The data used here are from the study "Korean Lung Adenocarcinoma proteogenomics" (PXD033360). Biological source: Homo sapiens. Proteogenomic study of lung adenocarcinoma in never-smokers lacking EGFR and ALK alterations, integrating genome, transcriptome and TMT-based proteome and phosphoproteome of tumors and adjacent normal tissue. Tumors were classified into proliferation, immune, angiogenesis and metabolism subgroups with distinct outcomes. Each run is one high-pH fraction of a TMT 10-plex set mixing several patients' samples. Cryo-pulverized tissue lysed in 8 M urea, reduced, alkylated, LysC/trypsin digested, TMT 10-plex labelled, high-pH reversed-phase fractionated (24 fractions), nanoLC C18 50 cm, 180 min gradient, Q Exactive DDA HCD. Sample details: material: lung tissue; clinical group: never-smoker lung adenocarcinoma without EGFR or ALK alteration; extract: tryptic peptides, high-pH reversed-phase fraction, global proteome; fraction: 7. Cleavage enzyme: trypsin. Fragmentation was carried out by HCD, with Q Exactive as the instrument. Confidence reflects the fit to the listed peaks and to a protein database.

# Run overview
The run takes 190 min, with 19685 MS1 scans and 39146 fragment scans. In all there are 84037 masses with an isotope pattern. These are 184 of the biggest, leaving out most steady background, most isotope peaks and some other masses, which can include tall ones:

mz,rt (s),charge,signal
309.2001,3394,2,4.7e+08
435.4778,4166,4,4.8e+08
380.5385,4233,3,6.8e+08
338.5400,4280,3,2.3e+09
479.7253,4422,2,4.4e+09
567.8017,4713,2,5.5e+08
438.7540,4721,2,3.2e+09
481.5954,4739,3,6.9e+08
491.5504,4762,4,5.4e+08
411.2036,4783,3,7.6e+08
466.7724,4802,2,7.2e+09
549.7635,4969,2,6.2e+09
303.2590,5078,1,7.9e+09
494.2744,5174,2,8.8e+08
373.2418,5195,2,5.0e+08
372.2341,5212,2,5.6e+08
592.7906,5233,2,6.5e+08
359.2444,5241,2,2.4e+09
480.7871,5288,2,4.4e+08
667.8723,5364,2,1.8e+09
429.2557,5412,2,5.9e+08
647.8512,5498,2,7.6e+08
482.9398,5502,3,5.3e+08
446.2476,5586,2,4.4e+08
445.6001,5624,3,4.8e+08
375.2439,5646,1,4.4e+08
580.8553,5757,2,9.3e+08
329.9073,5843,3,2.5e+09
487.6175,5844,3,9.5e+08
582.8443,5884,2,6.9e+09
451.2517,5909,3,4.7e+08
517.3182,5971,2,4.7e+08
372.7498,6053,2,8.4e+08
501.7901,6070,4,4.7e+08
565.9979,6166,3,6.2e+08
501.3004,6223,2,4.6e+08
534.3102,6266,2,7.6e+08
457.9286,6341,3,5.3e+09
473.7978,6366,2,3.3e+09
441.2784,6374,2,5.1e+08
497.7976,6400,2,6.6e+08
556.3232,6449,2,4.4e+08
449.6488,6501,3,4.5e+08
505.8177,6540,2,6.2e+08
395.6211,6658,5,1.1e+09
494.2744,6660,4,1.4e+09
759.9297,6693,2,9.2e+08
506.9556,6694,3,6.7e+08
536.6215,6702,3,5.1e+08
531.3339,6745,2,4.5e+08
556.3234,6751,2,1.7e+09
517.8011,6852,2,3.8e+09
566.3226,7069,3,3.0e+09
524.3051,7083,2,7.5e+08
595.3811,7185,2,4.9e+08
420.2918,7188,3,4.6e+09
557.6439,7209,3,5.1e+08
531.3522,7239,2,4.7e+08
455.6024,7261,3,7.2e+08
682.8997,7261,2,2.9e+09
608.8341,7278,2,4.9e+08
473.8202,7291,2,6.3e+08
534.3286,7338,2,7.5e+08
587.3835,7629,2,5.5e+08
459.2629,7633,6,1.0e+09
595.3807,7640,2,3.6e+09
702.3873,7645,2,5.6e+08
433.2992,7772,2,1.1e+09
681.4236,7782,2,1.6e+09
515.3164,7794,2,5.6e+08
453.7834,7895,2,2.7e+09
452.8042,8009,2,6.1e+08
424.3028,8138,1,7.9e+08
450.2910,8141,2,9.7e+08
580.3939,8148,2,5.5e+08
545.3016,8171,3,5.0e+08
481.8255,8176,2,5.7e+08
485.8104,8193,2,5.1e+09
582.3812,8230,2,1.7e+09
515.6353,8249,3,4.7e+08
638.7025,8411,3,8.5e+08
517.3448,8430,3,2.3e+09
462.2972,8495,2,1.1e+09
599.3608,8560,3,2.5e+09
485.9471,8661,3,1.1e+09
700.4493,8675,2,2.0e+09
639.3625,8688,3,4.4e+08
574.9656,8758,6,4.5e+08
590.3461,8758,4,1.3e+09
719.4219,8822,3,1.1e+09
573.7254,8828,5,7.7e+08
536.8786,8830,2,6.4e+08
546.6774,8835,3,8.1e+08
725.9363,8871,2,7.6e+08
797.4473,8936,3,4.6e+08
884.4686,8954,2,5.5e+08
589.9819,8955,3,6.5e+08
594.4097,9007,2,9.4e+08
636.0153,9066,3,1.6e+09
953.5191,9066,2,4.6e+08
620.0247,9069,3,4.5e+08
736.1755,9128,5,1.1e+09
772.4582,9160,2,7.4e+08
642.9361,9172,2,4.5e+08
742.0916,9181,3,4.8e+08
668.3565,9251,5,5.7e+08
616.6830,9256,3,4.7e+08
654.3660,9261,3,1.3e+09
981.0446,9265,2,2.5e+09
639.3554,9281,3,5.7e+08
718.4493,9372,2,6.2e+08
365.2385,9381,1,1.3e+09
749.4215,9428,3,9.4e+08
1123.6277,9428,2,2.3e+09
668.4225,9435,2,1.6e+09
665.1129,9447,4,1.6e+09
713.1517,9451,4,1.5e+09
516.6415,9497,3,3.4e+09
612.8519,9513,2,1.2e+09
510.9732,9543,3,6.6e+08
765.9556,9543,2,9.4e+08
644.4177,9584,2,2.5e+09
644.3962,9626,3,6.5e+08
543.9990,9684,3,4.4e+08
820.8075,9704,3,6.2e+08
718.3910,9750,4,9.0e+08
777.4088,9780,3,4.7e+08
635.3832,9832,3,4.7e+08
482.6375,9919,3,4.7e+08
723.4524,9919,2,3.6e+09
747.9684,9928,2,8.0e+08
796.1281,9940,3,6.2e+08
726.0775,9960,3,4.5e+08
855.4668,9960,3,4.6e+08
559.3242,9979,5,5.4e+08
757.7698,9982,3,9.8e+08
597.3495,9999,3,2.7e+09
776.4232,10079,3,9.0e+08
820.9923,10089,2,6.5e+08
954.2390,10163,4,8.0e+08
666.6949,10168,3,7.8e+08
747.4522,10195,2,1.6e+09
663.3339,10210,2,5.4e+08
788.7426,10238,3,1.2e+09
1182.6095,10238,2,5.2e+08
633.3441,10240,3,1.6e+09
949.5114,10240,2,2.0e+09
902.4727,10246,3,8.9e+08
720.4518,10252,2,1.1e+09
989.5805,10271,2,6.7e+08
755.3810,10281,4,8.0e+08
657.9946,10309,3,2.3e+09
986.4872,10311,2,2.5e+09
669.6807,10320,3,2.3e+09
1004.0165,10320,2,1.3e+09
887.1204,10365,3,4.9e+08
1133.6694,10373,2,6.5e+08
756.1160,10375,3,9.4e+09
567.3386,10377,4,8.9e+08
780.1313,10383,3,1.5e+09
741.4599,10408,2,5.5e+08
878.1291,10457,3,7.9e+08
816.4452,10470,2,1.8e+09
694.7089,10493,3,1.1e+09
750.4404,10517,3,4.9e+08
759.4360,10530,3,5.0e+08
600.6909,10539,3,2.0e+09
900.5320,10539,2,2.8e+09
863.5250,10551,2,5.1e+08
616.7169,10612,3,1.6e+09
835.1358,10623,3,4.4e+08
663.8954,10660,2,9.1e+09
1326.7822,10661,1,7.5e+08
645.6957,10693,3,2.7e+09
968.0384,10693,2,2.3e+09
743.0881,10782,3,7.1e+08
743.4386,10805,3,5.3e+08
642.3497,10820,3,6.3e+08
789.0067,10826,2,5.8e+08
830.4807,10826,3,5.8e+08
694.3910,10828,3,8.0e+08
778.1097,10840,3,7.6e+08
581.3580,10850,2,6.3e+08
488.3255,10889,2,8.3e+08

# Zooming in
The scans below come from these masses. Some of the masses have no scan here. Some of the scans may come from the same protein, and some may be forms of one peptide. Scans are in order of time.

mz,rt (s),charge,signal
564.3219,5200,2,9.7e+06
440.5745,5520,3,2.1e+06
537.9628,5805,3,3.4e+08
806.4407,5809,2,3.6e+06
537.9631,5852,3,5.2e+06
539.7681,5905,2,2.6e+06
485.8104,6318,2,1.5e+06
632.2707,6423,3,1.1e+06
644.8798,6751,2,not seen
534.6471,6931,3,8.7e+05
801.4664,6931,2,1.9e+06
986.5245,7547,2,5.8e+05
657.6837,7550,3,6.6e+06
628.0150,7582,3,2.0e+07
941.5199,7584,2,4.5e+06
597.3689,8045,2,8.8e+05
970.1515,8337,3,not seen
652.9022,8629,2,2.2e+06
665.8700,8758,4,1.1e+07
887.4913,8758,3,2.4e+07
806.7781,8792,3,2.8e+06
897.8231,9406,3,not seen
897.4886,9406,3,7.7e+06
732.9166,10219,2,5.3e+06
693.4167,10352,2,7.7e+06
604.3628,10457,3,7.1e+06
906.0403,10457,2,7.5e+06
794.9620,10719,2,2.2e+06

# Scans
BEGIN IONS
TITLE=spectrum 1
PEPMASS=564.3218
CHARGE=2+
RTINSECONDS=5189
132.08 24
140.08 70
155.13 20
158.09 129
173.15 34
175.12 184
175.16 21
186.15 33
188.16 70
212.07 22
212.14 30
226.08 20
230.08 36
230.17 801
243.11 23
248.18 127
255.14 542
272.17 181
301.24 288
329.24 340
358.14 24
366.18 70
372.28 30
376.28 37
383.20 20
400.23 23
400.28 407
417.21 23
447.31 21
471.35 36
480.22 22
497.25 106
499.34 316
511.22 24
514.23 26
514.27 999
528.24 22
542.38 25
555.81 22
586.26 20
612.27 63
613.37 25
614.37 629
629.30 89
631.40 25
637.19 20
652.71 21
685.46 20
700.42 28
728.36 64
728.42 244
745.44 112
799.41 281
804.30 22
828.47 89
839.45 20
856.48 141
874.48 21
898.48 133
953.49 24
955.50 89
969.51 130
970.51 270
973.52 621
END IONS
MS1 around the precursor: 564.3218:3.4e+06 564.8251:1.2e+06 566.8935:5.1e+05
Assigned peaks: 175.12: y1; 272.17: y2; 400.23: y3; 514.27: y4; 629.30: y5; 728.36: y6; 799.41: y7; 329.24: b1; 400.28: b2; 499.34: b3; 614.37: b4; 728.42: b5; 856.48: b6; 158.09: y1-NH3; 255.14: y2-NH3; 383.20: y3-NH3; 497.25: y4-NH3; 612.27: y5-NH3; 839.45: b6-NH3; 301.24: a1; 372.28: a2; 471.35: a3; 700.42: a5; 828.47: a6; 555.81: precursor-NH3++; 230.08: internal-DN; 243.11: internal-NQ; 358.14: internal-DNQ; 230.17: whole tag
Sequences that fit:
- [+229.1629]-VAVDNQPR 99%

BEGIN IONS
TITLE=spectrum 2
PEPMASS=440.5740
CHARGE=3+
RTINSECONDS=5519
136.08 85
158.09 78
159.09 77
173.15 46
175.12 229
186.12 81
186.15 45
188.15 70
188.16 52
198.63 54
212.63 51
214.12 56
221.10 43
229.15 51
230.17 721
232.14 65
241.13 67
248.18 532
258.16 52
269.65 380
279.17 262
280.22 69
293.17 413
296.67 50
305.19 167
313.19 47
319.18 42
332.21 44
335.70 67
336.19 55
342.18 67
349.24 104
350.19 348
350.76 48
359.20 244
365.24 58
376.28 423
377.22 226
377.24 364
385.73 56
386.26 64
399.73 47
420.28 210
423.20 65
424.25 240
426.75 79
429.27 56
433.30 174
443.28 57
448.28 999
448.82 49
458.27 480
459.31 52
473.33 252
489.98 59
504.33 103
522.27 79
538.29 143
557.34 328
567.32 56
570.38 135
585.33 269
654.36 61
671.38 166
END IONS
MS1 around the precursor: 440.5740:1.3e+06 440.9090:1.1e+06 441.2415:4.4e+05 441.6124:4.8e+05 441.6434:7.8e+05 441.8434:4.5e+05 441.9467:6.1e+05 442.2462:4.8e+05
Assigned peaks: 175.12: y1; 423.20: y3; 522.27: y4; 377.24: b1; 448.28: b2; 585.33: b3; 293.17: b3++; 350.19: b4++; 399.73: b5++; 158.09: y1-NH3; 258.16: y2-CH4SO; 359.20: y3-CH4SO; 458.27: y4-CH4SO; 671.38: y6-CH4SO; 567.32: b3-H2O; 349.24: a1; 420.28: a2; 557.34: a3; 313.19: internal-NVV; 230.17: whole tag
Sequences that fit:
- [+229.1629]-FAHNVVTM[+15.9949]R 99%

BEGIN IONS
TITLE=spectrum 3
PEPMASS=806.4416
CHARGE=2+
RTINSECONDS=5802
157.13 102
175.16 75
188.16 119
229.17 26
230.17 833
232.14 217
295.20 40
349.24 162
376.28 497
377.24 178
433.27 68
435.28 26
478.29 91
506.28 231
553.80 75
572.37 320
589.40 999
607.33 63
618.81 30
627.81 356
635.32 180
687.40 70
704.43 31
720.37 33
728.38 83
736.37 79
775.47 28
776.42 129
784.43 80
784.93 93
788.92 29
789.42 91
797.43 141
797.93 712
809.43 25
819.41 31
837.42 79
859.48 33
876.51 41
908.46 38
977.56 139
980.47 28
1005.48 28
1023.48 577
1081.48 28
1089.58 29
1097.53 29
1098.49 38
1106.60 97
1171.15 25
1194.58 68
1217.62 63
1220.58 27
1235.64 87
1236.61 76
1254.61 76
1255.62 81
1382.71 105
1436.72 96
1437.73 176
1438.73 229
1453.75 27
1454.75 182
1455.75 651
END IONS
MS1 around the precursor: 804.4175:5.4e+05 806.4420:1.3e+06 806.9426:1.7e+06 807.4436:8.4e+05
Assigned peaks: 376.28: y1; 589.40: y3; 704.43: y4; 775.47: y5; 876.51: y6; 977.56: y7; 1106.60: y8; 553.80: y8++; 1235.64: y9; 377.24: b1; 506.28: b2; 635.32: b3; 736.37: b4; 837.42: b5; 908.46: b6; 1023.48: b7; 1236.61: b9; 618.81: b9++; 572.37: y3-NH3; 687.40: y4-NH3; 859.48: y6-NH3; 1089.58: y8-NH3; 1217.62: y9-H2O; 819.41: b5-H2O; 1005.48: b7-H2O; 349.24: a1; 478.29: a2; 607.33: a3; 809.43: a5; 797.43: precursor-H2O++; 797.93: precursor-NH3++; 230.17: whole tag
Sequences that fit:
- [+229.1629]-FEETTADGRK[+229.1629] 99%

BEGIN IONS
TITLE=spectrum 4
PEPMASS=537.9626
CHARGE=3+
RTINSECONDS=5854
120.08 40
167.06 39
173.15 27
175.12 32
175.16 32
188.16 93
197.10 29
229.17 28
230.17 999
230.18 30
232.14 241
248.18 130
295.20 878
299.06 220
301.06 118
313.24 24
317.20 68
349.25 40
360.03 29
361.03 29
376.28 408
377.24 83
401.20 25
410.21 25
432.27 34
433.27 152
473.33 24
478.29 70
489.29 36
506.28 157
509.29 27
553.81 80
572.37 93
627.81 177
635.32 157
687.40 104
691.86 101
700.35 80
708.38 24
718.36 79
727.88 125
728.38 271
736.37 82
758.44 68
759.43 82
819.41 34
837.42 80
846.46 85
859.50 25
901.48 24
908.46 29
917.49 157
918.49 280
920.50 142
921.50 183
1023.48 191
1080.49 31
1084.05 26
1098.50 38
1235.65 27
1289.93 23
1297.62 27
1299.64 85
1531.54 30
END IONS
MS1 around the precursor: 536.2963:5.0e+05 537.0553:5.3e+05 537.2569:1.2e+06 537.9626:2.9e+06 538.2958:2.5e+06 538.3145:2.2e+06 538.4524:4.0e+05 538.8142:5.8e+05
The same neutral mass as scan 3, in a different charge state. The peaks in common include that scan's b3, b4, b5, b6, b7, y1, y8++ and y9.
Assigned peaks: 376.28: y1; 295.20: y3++; 489.29: y7++; 553.81: y8++; 1235.65: y9; 377.24: b1; 506.28: b2; 635.32: b3; 736.37: b4; 837.42: b5; 908.46: b6; 1023.48: b7; 1080.49: b8; 572.37: y3-NH3; 687.40: y4-NH3; 758.44: y5-NH3; 859.50: y6-NH3; 718.36: b4-H2O; 819.41: b5-H2O; 349.25: a1; 478.29: a2; 708.38: a4; 120.08: imm F; 230.17: whole tag
Sequences that fit:
- [+229.1629]-FEETTADGRK[+229.1629] 99%

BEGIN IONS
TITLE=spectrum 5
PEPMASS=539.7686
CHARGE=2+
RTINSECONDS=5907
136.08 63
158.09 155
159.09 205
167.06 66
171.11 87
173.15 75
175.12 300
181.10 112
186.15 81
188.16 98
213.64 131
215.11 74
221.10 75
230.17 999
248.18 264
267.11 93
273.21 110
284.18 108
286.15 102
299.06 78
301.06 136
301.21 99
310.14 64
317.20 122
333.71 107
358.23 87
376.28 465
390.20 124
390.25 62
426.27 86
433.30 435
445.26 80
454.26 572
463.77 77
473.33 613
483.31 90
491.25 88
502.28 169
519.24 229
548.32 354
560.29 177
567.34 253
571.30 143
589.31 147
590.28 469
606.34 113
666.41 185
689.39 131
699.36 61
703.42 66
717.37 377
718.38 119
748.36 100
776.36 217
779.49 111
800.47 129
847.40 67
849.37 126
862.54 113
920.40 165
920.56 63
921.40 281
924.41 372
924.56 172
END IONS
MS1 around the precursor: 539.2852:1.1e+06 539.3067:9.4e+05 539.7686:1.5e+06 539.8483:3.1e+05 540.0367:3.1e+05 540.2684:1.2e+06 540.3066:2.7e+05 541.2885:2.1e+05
Assigned peaks: 175.12: y1; 560.29: y5; 390.20: b1; 519.24: b2; 590.28: b3; 776.36: b4; 847.40: b5; 158.09: y1-NH3; 215.11: y2-NH3; 286.15: y3-NH3; 491.25: a2; 748.36: a4; 159.09: imm W; 230.17: whole tag
Sequences that fit:
- [+229.1629]-C[+57.0215]EAWAGR 98%

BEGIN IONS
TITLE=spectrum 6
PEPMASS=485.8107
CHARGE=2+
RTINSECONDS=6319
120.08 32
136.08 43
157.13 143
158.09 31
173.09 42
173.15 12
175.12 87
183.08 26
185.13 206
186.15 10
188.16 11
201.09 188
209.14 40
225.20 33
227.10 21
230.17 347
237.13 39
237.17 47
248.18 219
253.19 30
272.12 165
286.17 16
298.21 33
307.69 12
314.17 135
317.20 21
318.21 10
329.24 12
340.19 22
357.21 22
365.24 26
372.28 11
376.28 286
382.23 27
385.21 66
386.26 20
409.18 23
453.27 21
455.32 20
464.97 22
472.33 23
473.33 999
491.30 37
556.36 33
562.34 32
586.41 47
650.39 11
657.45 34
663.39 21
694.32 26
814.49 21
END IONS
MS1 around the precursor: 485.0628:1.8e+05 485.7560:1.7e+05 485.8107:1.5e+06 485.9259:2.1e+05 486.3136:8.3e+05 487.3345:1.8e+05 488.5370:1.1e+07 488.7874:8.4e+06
Assigned peaks: 376.28: y1; 473.33: y2; 586.41: y3; 657.45: y4; 185.13: b2; 314.17: b3; 385.21: b4; 455.32: y2-H2O; 157.13: a2; 286.17: a3; 357.21: a4; 173.09: internal-AE-CO; 183.08: internal-AE-H2O; 201.09: internal-AE; 272.12: internal-AEA; 230.17: whole tag
Sequences that fit:
- LAEALPK[+229.1629] 98%

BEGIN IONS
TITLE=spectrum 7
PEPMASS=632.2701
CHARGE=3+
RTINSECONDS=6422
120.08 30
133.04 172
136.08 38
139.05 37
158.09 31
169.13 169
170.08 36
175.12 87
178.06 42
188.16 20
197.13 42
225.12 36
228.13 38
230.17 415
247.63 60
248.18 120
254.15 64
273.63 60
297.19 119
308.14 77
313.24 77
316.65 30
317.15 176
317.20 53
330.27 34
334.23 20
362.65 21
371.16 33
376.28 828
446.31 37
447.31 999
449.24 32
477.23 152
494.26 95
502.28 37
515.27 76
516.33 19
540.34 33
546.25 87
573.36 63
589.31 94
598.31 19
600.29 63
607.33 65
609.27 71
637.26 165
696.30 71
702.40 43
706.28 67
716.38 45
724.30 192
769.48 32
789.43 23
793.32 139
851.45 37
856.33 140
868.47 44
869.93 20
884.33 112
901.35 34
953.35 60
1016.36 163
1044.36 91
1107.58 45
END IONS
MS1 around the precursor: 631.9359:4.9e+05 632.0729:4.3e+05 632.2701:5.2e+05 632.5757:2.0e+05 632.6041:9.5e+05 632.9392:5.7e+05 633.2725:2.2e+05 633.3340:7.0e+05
Assigned peaks: 376.28: y1; 447.31: y2; 598.31: y3; 851.45: y6; 317.20: b1; 477.23: b2; 637.26: b3; 724.30: b4; 884.33: b5; 1044.36: b6; 706.28: b4-H2O; 449.24: a2; 609.27: a3; 696.30: a4; 856.33: a5; 1016.36: a6; 169.13: internal-PV-CO; 197.13: internal-PV; 254.15: internal-PVG; 133.04: imm C(cam); 230.17: whole tag
Sequences that fit:
- [+229.1629]-SC[+57.0215]C[+57.0215]SC[+57.0215]C[+57.0215]PVGC[+47.9847]AK[+229.1629] 90%

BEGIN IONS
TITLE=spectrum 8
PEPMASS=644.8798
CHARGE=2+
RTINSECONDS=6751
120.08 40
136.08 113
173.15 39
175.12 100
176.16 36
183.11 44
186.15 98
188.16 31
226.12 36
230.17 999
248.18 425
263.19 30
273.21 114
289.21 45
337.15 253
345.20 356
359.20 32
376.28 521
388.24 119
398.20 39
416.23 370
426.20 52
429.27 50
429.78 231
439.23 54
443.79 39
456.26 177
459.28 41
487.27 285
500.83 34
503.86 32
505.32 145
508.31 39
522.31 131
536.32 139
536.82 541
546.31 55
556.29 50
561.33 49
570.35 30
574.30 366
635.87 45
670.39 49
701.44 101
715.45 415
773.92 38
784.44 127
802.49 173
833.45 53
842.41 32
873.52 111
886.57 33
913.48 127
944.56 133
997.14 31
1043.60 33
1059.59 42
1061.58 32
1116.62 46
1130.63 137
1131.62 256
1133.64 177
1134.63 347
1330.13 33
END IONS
Assigned peaks: 376.28: y1; 505.32: y2; 715.45: y4; 802.49: y5; 873.52: y6; 944.56: y7; 345.20: b1; 416.23: b2; 487.27: b3; 574.30: b4; 784.44: b6; 913.48: b7; 556.29: b4-H2O; 388.24: a2; 459.28: a3; 546.31: a4; 635.87: precursor-H2O++; 230.17: whole tag
Sequences that fit:
- [+229.1629]-DAASPLEK[+229.1629] 99%

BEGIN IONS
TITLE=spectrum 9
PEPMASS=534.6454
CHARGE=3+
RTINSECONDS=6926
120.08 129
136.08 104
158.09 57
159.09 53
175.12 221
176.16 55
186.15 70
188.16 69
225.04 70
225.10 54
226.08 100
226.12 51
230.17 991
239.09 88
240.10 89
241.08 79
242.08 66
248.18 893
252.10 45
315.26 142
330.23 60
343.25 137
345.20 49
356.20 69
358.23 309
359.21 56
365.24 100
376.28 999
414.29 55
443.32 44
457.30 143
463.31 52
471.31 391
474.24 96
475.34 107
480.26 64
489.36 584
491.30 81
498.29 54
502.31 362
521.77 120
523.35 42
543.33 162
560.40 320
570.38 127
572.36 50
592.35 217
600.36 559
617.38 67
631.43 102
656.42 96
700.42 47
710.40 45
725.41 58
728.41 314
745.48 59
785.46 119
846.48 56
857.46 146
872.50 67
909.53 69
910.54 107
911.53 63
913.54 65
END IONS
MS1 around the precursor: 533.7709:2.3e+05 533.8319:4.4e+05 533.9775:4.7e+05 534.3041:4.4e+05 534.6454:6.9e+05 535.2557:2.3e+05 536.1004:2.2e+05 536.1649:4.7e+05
Assigned peaks: 376.28: y1; 489.36: y2; 560.40: y3; 631.43: y4; 745.48: y5; 358.23: b1; 471.31: b2; 600.36: b3; 728.41: b4; 857.46: b5; 710.40: b4-H2O; 330.23: a1; 443.32: a2; 572.36: a3; 700.42: a4; 230.17: whole tag
Sequences that fit:
- [+229.1629]-QLEQENAALK[+229.1629] 99%

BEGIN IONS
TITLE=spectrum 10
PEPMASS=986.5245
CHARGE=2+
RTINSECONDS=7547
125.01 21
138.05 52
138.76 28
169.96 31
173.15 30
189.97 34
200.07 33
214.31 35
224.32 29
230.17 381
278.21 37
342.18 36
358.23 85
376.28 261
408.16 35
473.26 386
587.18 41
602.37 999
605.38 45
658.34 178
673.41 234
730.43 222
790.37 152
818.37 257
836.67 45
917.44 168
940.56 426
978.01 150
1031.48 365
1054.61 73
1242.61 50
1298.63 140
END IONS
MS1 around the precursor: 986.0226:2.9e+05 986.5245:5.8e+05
Assigned peaks: 376.28: y1; 602.37: y3; 673.41: y4; 730.43: y5; 940.56: y7; 1054.61: y8; 358.23: b1; 473.26: b2; 658.34: b4; 818.37: b5; 917.44: b6; 1031.48: b7; 1298.63: b10; 790.37: a5; 230.17: whole tag
Sequences that fit:
- [+229.1629]-QDANC[+57.0215]VNPLGAPEK[+229.1629] picked at isotope +1 99%

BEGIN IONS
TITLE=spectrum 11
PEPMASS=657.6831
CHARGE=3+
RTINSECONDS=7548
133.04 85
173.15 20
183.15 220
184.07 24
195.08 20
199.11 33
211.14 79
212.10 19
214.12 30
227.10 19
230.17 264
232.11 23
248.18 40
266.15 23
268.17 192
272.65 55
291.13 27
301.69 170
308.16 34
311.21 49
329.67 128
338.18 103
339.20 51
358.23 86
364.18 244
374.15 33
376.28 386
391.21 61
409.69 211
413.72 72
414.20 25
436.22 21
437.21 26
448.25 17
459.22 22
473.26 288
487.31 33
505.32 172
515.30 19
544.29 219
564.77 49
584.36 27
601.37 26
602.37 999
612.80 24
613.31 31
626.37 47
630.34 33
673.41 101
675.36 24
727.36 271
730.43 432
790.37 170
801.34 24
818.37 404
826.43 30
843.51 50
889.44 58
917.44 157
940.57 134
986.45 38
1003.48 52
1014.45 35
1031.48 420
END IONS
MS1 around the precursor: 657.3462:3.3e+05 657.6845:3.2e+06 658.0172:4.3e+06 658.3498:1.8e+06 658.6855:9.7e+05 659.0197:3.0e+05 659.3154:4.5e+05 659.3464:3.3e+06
Assigned peaks: 376.28: y1; 505.32: y2; 602.37: y3; 301.69: y3++; 673.41: y4; 730.43: y5; 843.51: y6; 940.57: y7; 358.23: b1; 473.26: b2; 544.29: b3; 818.37: b5; 917.44: b6; 1031.48: b7; 487.31: y2-H2O; 584.36: y3-H2O; 801.34: b5-NH3; 1014.45: b7-NH3; 790.37: a5; 889.44: a6; 1003.48: a7; 183.15: internal-PL-CO; 199.11: internal-PE-CO; 211.14: internal-PL; 212.10: internal-NP; 214.12: internal-VN; 227.10: internal-PE; 268.17: internal-PLG; 339.20: internal-PLGA; 374.15: internal-NC[+57.0215]V; 133.04: imm C(cam); 230.17: whole tag
Sequences that fit:
- [+229.1629]-QDANC[+57.0215]VNPLGAPEK[+229.1629] 99%

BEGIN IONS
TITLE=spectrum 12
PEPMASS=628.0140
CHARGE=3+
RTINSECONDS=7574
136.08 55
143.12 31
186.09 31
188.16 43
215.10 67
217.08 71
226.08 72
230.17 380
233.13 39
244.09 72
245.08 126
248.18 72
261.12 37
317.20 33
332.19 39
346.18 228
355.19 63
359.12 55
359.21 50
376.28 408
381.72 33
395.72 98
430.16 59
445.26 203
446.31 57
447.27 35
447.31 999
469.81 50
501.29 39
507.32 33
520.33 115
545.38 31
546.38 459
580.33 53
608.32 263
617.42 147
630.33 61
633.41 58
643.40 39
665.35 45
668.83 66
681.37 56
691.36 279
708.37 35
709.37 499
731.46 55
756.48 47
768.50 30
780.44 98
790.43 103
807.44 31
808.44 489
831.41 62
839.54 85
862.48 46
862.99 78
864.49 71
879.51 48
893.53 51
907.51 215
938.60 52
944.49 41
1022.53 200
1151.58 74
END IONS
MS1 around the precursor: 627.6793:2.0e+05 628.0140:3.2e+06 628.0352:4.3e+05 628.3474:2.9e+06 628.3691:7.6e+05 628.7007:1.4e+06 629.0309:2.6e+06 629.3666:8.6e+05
Assigned peaks: 376.28: y1; 447.31: y2; 546.38: y3; 617.42: y4; 731.46: y5; 317.20: b1; 445.26: b2; 608.32: b3; 709.37: b4; 808.44: b5; 907.51: b6; 1022.53: b7; 1151.58: b8; 691.36: b4-H2O; 790.43: b5-H2O; 580.33: a3; 681.37: a4; 780.44: a5; 879.51: a6; 186.09: internal-NA; 215.10: internal-VD; 217.08: internal-DE-CO; 226.08: internal-EN-H2O; 244.09: internal-EN; 245.08: internal-DE; 359.12: internal-DEN; 430.16: internal-DENA; 136.08: imm Y; 230.17: whole tag
Sequences that fit:
- [+229.1629]-SQYTVVDENAVAK[+229.1629] 99%

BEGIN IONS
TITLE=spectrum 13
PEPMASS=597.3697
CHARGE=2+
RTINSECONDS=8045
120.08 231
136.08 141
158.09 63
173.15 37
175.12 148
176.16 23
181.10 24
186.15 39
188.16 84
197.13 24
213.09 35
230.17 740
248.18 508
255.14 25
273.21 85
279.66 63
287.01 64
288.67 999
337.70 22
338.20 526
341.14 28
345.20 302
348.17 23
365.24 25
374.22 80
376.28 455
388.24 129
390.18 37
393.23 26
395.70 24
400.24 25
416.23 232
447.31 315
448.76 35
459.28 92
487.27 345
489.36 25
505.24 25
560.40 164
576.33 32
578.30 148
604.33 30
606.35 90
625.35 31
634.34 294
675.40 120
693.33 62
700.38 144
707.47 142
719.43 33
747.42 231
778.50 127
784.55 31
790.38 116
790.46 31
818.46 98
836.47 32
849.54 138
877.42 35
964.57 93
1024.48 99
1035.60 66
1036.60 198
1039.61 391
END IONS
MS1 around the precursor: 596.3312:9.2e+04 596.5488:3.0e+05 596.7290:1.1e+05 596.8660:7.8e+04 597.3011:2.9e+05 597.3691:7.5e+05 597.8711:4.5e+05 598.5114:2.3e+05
Assigned peaks: 376.28: y1; 447.31: y2; 560.40: y3; 707.47: y4; 778.50: y5; 849.54: y6; 345.20: b1; 416.23: b2; 487.27: b3; 634.34: b4; 747.42: b5; 818.46: b6; 388.24: a2; 459.28: a3; 606.35: a4; 719.43: a5; 120.08: imm F; 230.17: whole tag
Sequences that fit:
- [+229.1629]-DAAFLAK[+229.1629] 99%

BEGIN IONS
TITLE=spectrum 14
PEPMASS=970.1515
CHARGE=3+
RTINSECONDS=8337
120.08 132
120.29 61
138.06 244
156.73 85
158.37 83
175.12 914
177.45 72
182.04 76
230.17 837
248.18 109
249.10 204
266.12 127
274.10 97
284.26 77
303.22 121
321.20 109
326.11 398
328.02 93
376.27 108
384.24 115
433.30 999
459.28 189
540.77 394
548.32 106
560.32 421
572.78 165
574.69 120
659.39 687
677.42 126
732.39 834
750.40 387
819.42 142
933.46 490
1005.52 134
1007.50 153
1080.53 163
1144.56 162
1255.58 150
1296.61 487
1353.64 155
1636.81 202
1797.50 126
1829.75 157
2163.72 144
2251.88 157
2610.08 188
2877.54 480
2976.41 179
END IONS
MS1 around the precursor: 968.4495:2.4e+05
Assigned peaks: 376.27: y1; 433.30: y2; 548.32: y3; 750.40: y4; 1007.50: y6; 1144.56: y7; 572.78: y7++; 459.28: b2; 560.32: b3; 659.39: b4; 819.42: b5; 933.46: b6; 1080.53: b7; 1296.61: b9; 1353.64: b10; 1636.81: b13; 732.39: y4-H2O; 1255.58: y8-NH3; 303.22: a1; 266.12: internal-QH; 274.10: internal-TDG; 120.08: imm F; 230.17: whole tag
Sequences that fit:
- [+229.1629]-TQTVC[+57.0215]NFTDGALVQHQEW[+15.9949]DGK[+229.1629] 90%

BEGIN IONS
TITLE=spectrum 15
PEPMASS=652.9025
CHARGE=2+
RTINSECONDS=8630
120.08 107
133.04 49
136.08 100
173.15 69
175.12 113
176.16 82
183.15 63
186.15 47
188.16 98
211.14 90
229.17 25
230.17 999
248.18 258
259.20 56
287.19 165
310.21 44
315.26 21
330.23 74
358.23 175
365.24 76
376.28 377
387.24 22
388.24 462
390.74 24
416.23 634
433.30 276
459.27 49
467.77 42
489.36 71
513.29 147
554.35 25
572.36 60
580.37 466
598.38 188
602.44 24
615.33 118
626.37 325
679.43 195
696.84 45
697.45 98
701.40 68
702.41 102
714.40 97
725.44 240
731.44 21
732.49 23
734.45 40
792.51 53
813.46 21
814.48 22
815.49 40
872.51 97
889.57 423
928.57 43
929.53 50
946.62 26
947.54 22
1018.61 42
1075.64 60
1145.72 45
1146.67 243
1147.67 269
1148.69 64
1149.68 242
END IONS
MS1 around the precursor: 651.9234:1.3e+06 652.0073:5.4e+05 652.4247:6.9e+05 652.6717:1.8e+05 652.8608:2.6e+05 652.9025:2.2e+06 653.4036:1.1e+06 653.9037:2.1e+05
Assigned peaks: 376.28: y1; 433.30: y2; 580.37: y3; 679.43: y4; 792.51: y5; 889.57: y6; 1018.61: y7; 287.19: b1; 416.23: b2; 513.29: b3; 626.37: b4; 725.44: b5; 872.51: b6; 929.53: b7; 259.20: a1; 388.24: a2; 598.38: a4; 697.45: a5; 183.15: internal-PL-CO; 211.14: internal-PL; 310.21: internal-PLV; 120.08: imm F; 230.17: whole tag
Sequences that fit:
- [+229.1629]-GEPLVFGK[+229.1629] 99%

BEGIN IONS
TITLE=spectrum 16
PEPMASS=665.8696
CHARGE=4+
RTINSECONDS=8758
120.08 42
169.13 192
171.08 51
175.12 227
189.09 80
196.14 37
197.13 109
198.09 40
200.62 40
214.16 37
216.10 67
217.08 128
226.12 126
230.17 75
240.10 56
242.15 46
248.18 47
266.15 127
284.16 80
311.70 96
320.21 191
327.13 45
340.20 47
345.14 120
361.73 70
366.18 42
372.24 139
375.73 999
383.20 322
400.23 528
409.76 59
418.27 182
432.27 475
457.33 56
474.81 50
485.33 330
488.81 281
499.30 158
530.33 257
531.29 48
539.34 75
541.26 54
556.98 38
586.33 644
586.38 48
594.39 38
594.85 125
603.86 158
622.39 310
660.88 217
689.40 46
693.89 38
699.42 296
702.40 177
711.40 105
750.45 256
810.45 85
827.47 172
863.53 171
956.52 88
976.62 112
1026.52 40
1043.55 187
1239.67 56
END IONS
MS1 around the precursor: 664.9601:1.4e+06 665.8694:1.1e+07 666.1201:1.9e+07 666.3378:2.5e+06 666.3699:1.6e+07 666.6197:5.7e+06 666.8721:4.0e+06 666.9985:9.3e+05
Assigned peaks: 175.12: y1; 400.23: y3; 200.62: y3++; 499.30: y4; 586.33: y5; 699.42: y6; 827.47: y7; 956.52: y8; 1043.55: y9; 1239.67: y11; 372.24: b2; 485.33: b3; 622.39: b4; 311.70: b4++; 750.45: b5; 375.73: b5++; 863.53: b6; 432.27: b6++; 976.62: b7; 488.81: b7++; 539.34: b8++; 603.86: b9++; 660.88: b10++; 711.40: b11++; 383.20: y3-NH3; 810.45: y7-NH3; 1026.52: y9-NH3; 530.33: b8-H2O++; 594.85: b9-H2O++; 702.40: b11-H2O++; 457.33: a3; 594.39: a4; 169.13: internal-PV-CO; 189.09: internal-SE-CO; 197.13: internal-PV; 198.09: internal-NT-H2O; 214.16: internal-QI-CO; 216.10: internal-NT; 217.08: internal-SE; 226.12: internal-PQ; 242.15: internal-QI; 266.15: internal-PVS-H2O; 284.16: internal-PVS; 327.13: internal-TEN-H2O; 345.14: internal-TEN; 541.26: internal-PVSEQ; 230.17: whole tag
Sequences that fit:
- [+229.1629]-AAIHQILTENTPVSEQLSVPQR 99%

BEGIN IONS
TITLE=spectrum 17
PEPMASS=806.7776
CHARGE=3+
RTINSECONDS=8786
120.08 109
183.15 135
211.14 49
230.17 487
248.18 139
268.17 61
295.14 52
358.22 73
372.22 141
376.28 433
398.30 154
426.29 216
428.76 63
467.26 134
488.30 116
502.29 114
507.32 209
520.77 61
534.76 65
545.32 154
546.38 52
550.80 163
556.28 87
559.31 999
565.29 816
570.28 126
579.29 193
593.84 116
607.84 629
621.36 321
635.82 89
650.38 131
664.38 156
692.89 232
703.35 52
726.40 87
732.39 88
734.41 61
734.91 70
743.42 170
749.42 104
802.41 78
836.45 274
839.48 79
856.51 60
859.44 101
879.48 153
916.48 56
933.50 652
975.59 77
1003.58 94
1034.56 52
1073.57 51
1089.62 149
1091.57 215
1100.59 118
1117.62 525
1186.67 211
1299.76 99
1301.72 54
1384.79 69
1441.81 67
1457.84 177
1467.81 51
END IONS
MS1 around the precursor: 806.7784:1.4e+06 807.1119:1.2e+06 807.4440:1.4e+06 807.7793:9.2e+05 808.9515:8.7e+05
Assigned peaks: 376.28: y1; 507.32: y2; 621.36: y3; 749.42: y4; 836.45: y5; 933.50: y6; 467.26: y6++; 1034.56: y7; 1091.57: y8; 1301.72: y10; 743.42: b4; 372.22: b4++; 856.51: b5; 428.76: b5++; 1003.58: b6; 502.29: b6++; 1117.62: b7; 559.31: b7++; 607.84: b8++; 664.38: b9++; 1384.79: b10; 692.89: b10++; 732.39: y4-NH3; 916.48: y6-NH3; 1073.57: y8-H2O; 726.40: b4-NH3; 839.48: b5-NH3; 1100.59: b7-NH3; 550.80: b7-NH3++; 1467.81: b11-H2O; 734.41: b11-H2O++; 734.91: b11-NH3++; 975.59: a6; 1089.62: a7; 183.15: internal-PL-CO; 211.14: internal-PL; 268.17: internal-PLG; 120.08: imm F; 230.17: whole tag
Sequences that fit:
- [+229.1629]-VREEIFNPLGTPSQNMK[+229.1629] 99%

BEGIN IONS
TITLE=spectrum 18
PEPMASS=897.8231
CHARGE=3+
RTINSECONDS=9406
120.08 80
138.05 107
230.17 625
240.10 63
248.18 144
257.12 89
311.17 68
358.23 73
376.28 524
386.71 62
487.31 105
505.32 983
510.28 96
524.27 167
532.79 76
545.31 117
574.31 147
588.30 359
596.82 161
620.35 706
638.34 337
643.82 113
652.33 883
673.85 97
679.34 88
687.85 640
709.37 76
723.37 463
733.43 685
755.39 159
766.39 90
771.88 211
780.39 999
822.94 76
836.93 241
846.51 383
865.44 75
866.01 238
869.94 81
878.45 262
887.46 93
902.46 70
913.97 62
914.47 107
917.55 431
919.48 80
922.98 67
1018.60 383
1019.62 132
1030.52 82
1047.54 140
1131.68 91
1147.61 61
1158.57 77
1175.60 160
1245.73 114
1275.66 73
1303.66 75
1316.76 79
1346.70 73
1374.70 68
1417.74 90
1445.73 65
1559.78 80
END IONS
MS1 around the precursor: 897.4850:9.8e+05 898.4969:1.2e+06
Assigned peaks: 376.28: y1; 505.32: y2; 620.35: y3; 733.43: y4; 846.51: y5; 917.55: y6; 1018.60: y7; 1131.68: y8; 1245.73: y9; 1316.76: y10; 358.23: b1; 386.71: b4++; 919.48: b5; 1047.54: b6; 524.27: b6++; 1175.60: b7; 588.30: b7++; 1303.66: b8; 652.33: b8++; 1374.70: b9; 687.85: b9++; 1445.73: b10; 723.37: b10++; 1559.78: b11; 780.39: b11++; 836.93: b12++; 887.46: b13++; 922.98: b14++; 487.31: y2-H2O; 755.39: b4-NH3; 902.46: b5-NH3; 1030.52: b6-NH3; 1158.57: b7-NH3; 643.82: b8-NH3++; 679.34: b9-NH3++; 771.88: b11-NH3++; 878.45: b13-H2O++; 913.97: b14-H2O++; 914.47: b14-NH3++; 1147.61: a7; 1275.66: a8; 1346.70: a9; 1417.74: a10; 257.12: internal-QQ; 120.08: imm F; 230.17: whole tag
Sequences that fit:
- [+229.1629]-QREEFQQQAANLTAIIDEK[+229.1629] picked at isotope +1 99%

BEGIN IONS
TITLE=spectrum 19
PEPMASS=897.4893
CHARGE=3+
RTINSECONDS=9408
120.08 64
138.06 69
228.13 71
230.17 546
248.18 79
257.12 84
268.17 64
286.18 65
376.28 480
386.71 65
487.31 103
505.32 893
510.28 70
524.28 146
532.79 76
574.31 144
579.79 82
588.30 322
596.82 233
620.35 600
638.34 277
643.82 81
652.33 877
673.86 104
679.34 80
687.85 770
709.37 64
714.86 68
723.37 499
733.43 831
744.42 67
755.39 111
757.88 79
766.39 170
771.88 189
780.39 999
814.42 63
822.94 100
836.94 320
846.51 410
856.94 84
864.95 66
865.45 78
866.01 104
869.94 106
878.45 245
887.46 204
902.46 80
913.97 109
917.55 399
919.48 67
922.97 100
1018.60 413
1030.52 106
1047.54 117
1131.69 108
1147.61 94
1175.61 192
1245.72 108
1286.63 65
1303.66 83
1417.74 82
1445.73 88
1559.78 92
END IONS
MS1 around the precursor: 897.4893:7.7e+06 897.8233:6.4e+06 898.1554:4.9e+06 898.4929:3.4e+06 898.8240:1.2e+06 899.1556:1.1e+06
Assigned peaks: 376.28: y1; 505.32: y2; 620.35: y3; 733.43: y4; 846.51: y5; 917.55: y6; 1018.60: y7; 1131.69: y8; 1245.72: y9; 386.71: b4++; 919.48: b5; 1047.54: b6; 524.28: b6++; 1175.61: b7; 588.30: b7++; 1303.66: b8; 652.33: b8++; 687.85: b9++; 1445.73: b10; 723.37: b10++; 1559.78: b11; 780.39: b11++; 836.94: b12++; 887.46: b13++; 922.97: b14++; 487.31: y2-H2O; 755.39: b4-NH3; 902.46: b5-NH3; 1030.52: b6-NH3; 579.79: b7-NH3++; 1286.63: b8-NH3; 643.82: b8-NH3++; 679.34: b9-NH3++; 714.86: b10-NH3++; 771.88: b11-NH3++; 878.45: b13-H2O++; 913.97: b14-H2O++; 1147.61: a7; 1417.74: a10; 228.13: internal-NL; 257.12: internal-QQ; 268.17: internal-LTA-H2O; 286.18: internal-LTA; 120.08: imm F; 230.17: whole tag
Sequences that fit:
- [+229.1629]-QREEFQQQAANLTAIIDEK[+229.1629] 98%

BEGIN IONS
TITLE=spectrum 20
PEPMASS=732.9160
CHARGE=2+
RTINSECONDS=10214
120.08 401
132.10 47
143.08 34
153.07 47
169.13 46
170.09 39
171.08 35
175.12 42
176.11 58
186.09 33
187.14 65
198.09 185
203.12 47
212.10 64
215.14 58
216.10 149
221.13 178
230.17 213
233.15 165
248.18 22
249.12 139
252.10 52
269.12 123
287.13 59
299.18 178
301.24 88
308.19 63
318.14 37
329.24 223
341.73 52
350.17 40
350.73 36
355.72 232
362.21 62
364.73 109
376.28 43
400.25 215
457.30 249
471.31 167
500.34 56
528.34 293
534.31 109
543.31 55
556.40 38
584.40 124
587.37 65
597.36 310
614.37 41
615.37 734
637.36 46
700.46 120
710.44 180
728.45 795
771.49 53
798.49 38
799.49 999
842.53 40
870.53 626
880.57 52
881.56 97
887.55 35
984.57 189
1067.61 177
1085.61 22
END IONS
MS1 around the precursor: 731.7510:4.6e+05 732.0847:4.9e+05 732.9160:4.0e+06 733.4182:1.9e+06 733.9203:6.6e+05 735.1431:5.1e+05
Assigned peaks: 132.10: y1; 233.15: y2; 329.24: b1; 457.30: b2; 528.34: b3; 615.37: b4; 728.45: b5; 799.49: b6; 870.53: b7; 984.57: b8; 1085.61: b9; 215.14: y2-H2O; 362.21: y3-H2O; 597.36: b4-H2O; 710.44: b5-H2O; 1067.61: b9-H2O; 301.24: a1; 500.34: a3; 587.37: a4; 700.46: a5; 771.49: a6; 842.53: a7; 143.08: internal-AA; 186.09: internal-AN; 198.09: internal-NT-H2O; 216.10: internal-NT; 221.13: internal-TF-CO; 249.12: internal-TF; 269.12: internal-QAS-H2O; 287.13: internal-QAS; 350.17: internal-TFT; 120.08: imm F; 230.17: whole tag
Sequences that fit:
- [+229.1629]-VQASLAANTFTI 99%

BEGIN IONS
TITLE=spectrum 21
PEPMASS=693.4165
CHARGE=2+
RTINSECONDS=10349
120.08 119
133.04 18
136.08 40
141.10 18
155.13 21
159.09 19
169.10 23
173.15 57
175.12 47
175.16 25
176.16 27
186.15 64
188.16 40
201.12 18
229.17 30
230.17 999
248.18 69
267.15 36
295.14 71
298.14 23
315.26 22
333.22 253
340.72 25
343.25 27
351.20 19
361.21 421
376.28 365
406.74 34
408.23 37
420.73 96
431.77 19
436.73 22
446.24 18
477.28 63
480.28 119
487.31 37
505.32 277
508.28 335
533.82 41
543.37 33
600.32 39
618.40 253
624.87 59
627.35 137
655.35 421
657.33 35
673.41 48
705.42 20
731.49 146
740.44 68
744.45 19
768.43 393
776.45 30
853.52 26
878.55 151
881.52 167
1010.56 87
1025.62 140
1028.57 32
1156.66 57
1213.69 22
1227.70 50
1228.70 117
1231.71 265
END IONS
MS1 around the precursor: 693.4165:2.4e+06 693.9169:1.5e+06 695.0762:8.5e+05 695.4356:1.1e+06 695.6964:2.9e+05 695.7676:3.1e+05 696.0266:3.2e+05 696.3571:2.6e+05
Assigned peaks: 376.28: y1; 505.32: y2; 618.40: y3; 731.49: y4; 878.55: y5; 1025.62: y6; 361.21: b1; 508.28: b2; 655.35: b3; 768.43: b4; 881.52: b5; 1010.56: b6; 487.31: y2-H2O; 333.22: a1; 480.28: a2; 627.35: a3; 740.44: a4; 853.52: a5; 267.15: internal-FF-CO; 295.14: internal-FF; 408.23: internal-FFL; 120.08: imm F; 230.17: whole tag
Sequences that fit:
- [+229.1629]-MFFLIEK[+229.1629] 99%

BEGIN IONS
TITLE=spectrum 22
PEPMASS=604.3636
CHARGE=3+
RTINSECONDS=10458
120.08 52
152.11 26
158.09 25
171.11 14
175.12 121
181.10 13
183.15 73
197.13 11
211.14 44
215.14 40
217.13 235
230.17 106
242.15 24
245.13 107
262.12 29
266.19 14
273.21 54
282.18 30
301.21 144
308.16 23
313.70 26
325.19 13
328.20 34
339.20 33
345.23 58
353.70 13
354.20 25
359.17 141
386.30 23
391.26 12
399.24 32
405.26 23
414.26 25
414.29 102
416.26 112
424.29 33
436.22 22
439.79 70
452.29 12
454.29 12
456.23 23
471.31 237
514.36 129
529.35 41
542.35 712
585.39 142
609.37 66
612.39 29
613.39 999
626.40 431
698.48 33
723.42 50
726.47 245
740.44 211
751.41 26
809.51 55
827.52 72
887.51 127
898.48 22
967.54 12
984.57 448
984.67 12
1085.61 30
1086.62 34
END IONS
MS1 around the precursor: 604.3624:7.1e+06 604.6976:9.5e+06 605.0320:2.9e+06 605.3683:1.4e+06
Assigned peaks: 175.12: y1; 345.23: y3; 416.26: y4; 529.35: y5; 626.40: y6; 313.70: y6++; 740.44: y7; 887.51: y8; 984.57: y9; 1085.61: y10; 301.21: b1; 414.29: b2; 471.31: b3; 542.35: b4; 613.39: b5; 726.47: b6; 827.52: b7; 158.09: y1-NH3; 328.20: y3-NH3; 399.24: y4-NH3; 609.37: y6-NH3; 723.42: y7-NH3; 967.54: y9-NH3; 809.51: b7-H2O; 273.21: a1; 386.30: a2; 514.36: a4; 585.39: a5; 698.48: a6; 171.11: internal-LG; 183.15: internal-PL-CO; 197.13: internal-LT-H2O; 211.14: internal-PL; 215.14: internal-LT; 217.13: internal-PF-CO; 242.15: internal-LGA; 245.13: internal-PF; 262.12: internal-FN; 282.18: internal-PLA; 325.19: internal-NPL; 339.20: internal-PLAG; 359.17: internal-PFN; 452.29: internal-PLAGL; 456.23: internal-PFNP; 120.08: imm F; 230.17: whole tag; 1086.62: y10 13C
Sequences that fit:
- [+229.1629]-ALGAALTPFNPLAGLR 99%

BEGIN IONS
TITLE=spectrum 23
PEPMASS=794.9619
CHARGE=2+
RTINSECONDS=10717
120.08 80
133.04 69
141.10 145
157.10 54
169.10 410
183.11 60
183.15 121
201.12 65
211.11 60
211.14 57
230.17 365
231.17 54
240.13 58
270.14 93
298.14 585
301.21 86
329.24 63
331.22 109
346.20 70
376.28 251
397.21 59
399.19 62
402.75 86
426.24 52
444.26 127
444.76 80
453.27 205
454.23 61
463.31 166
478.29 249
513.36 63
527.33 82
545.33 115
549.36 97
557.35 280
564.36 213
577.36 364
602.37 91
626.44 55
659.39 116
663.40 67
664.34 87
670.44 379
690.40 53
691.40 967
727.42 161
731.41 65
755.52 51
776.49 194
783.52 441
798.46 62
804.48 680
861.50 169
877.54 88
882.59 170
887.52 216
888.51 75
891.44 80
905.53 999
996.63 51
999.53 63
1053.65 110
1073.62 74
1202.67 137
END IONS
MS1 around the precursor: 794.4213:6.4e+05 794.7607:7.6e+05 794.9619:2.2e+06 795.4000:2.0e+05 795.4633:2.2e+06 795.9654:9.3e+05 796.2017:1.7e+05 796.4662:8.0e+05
Assigned peaks: 231.17: y2; 331.22: b1; 478.29: b2; 577.36: b3; 691.40: b4; 804.48: b5; 905.53: b6; 1073.62: b8; 1202.67: b9; 887.52: b6-H2O; 888.51: b6-NH3; 549.36: a3; 663.40: a4; 776.49: a5; 877.54: a6; 270.14: internal-TPA; 298.14: internal-PAE; 397.21: internal-PAEV; 399.19: internal-TPAE; 426.24: internal-NITP; 454.23: internal-PAEVG; 120.08: imm F; 230.17: whole tag
Sequences that fit:
- [+229.1629]-TFVNITPAEVGVL 99%

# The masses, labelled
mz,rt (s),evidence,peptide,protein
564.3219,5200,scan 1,[+229.1629]-VAVDNQPR,MX2
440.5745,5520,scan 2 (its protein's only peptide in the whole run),[+229.1629]-FAHNVVTM[+15.9949]R,ITIH3 (rests on one peptide)
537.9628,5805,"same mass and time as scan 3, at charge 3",[+229.1629]-FEETTADGRK[+229.1629],FABP5
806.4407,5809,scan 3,[+229.1629]-FEETTADGRK[+229.1629],FABP5
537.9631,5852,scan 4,[+229.1629]-FEETTADGRK[+229.1629],FABP5
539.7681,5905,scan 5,[+229.1629]-C[+57.0215]EAWAGR,MX2
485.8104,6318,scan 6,LAEALPK[+229.1629],BTF3
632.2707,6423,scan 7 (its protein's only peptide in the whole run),[+229.1629]-SC[+57.0215]C[+57.0215]SC[+57.0215]C[+57.0215]PVGC[+47.9847]AK[+229.1629],MT2A (or a close relative) (rests on one peptide)
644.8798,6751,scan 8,[+229.1629]-DAASPLEK[+229.1629],ADH1B (or a close relative)
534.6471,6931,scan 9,[+229.1629]-QLEQENAALK[+229.1629],GOLGA1
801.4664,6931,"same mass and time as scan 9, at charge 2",[+229.1629]-QLEQENAALK[+229.1629],GOLGA1
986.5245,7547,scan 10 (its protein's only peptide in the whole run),[+229.1629]-QDANC[+57.0215]VNPLGAPEK[+229.1629] picked at isotope +1,PTPRC (rests on one peptide)
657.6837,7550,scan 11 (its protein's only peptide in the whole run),[+229.1629]-QDANC[+57.0215]VNPLGAPEK[+229.1629],PTPRC (rests on one peptide)
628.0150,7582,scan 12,[+229.1629]-SQYTVVDENAVAK[+229.1629],ADH1B (or a close relative)
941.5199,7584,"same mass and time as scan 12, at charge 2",[+229.1629]-SQYTVVDENAVAK[+229.1629],ADH1B (or a close relative)
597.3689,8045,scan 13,[+229.1629]-DAAFLAK[+229.1629],MX2
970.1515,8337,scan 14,[+229.1629]-TQTVC[+57.0215]NFTDGALVQHQEW[+15.9949]DGK[+229.1629],FABP5 (or a close relative)
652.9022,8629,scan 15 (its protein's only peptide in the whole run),[+229.1629]-GEPLVFGK[+229.1629],BCAT2 (rests on one peptide)
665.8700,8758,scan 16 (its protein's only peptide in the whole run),[+229.1629]-AAIHQILTENTPVSEQLSVPQR,TDRKH (rests on one peptide)
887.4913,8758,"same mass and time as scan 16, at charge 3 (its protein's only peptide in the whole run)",[+229.1629]-AAIHQILTENTPVSEQLSVPQR,TDRKH (rests on one peptide)
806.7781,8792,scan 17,[+229.1629]-VREEIFNPLGTPSQNMK[+229.1629],MX2
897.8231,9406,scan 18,[+229.1629]-QREEFQQQAANLTAIIDEK[+229.1629] picked at isotope +1,GOLGA1
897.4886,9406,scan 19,[+229.1629]-QREEFQQQAANLTAIIDEK[+229.1629],GOLGA1
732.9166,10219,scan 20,[+229.1629]-VQASLAANTFTI,BTF3
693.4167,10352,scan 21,[+229.1629]-MFFLIEK[+229.1629],MX2
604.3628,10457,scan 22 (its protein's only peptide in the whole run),[+229.1629]-ALGAALTPFNPLAGLR,ABHD5 (rests on one peptide)
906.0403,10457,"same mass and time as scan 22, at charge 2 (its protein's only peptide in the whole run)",[+229.1629]-ALGAALTPFNPLAGLR,ABHD5 (rests on one peptide)
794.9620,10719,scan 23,[+229.1629]-TFVNITPAEVGVL,PFN1

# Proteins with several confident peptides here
- Scans 1, 5, 13, 17 and 21: 5 peptides of Interferon-induced GTP-binding protein Mx2 (MX2, P20592). These scans cover residues 55-61, 164-170, 232-239, 419-425 and 592-608 of its 715 residues.
- Scans 3, 4 and 14: 2 peptides of Fatty acid-binding protein 5 (FABP5, Q01469). These scans cover residues 73-103 of its 135 residues. 1 of the peptides could also come from a close relative.
- Scans 6 and 20: 2 peptides of Transcription factor BTF3 (BTF3, P20290). These scans cover residues 123-134 and 165-171 of its 206 residues.
- Scans 8 and 12: 2 peptides of All-trans-retinol dehydrogenase [NAD(+)] ADH1B (ADH1B, P00325). These scans cover residues 148-160 and 162-169 of its 375 residues. Each could also come from a close relative.
- Scans 9, 18 and 19: 2 peptides of Golgin subfamily A member 1 (GOLGA1, Q92805). These scans cover residues 439-448 and 492-510 of its 767 residues.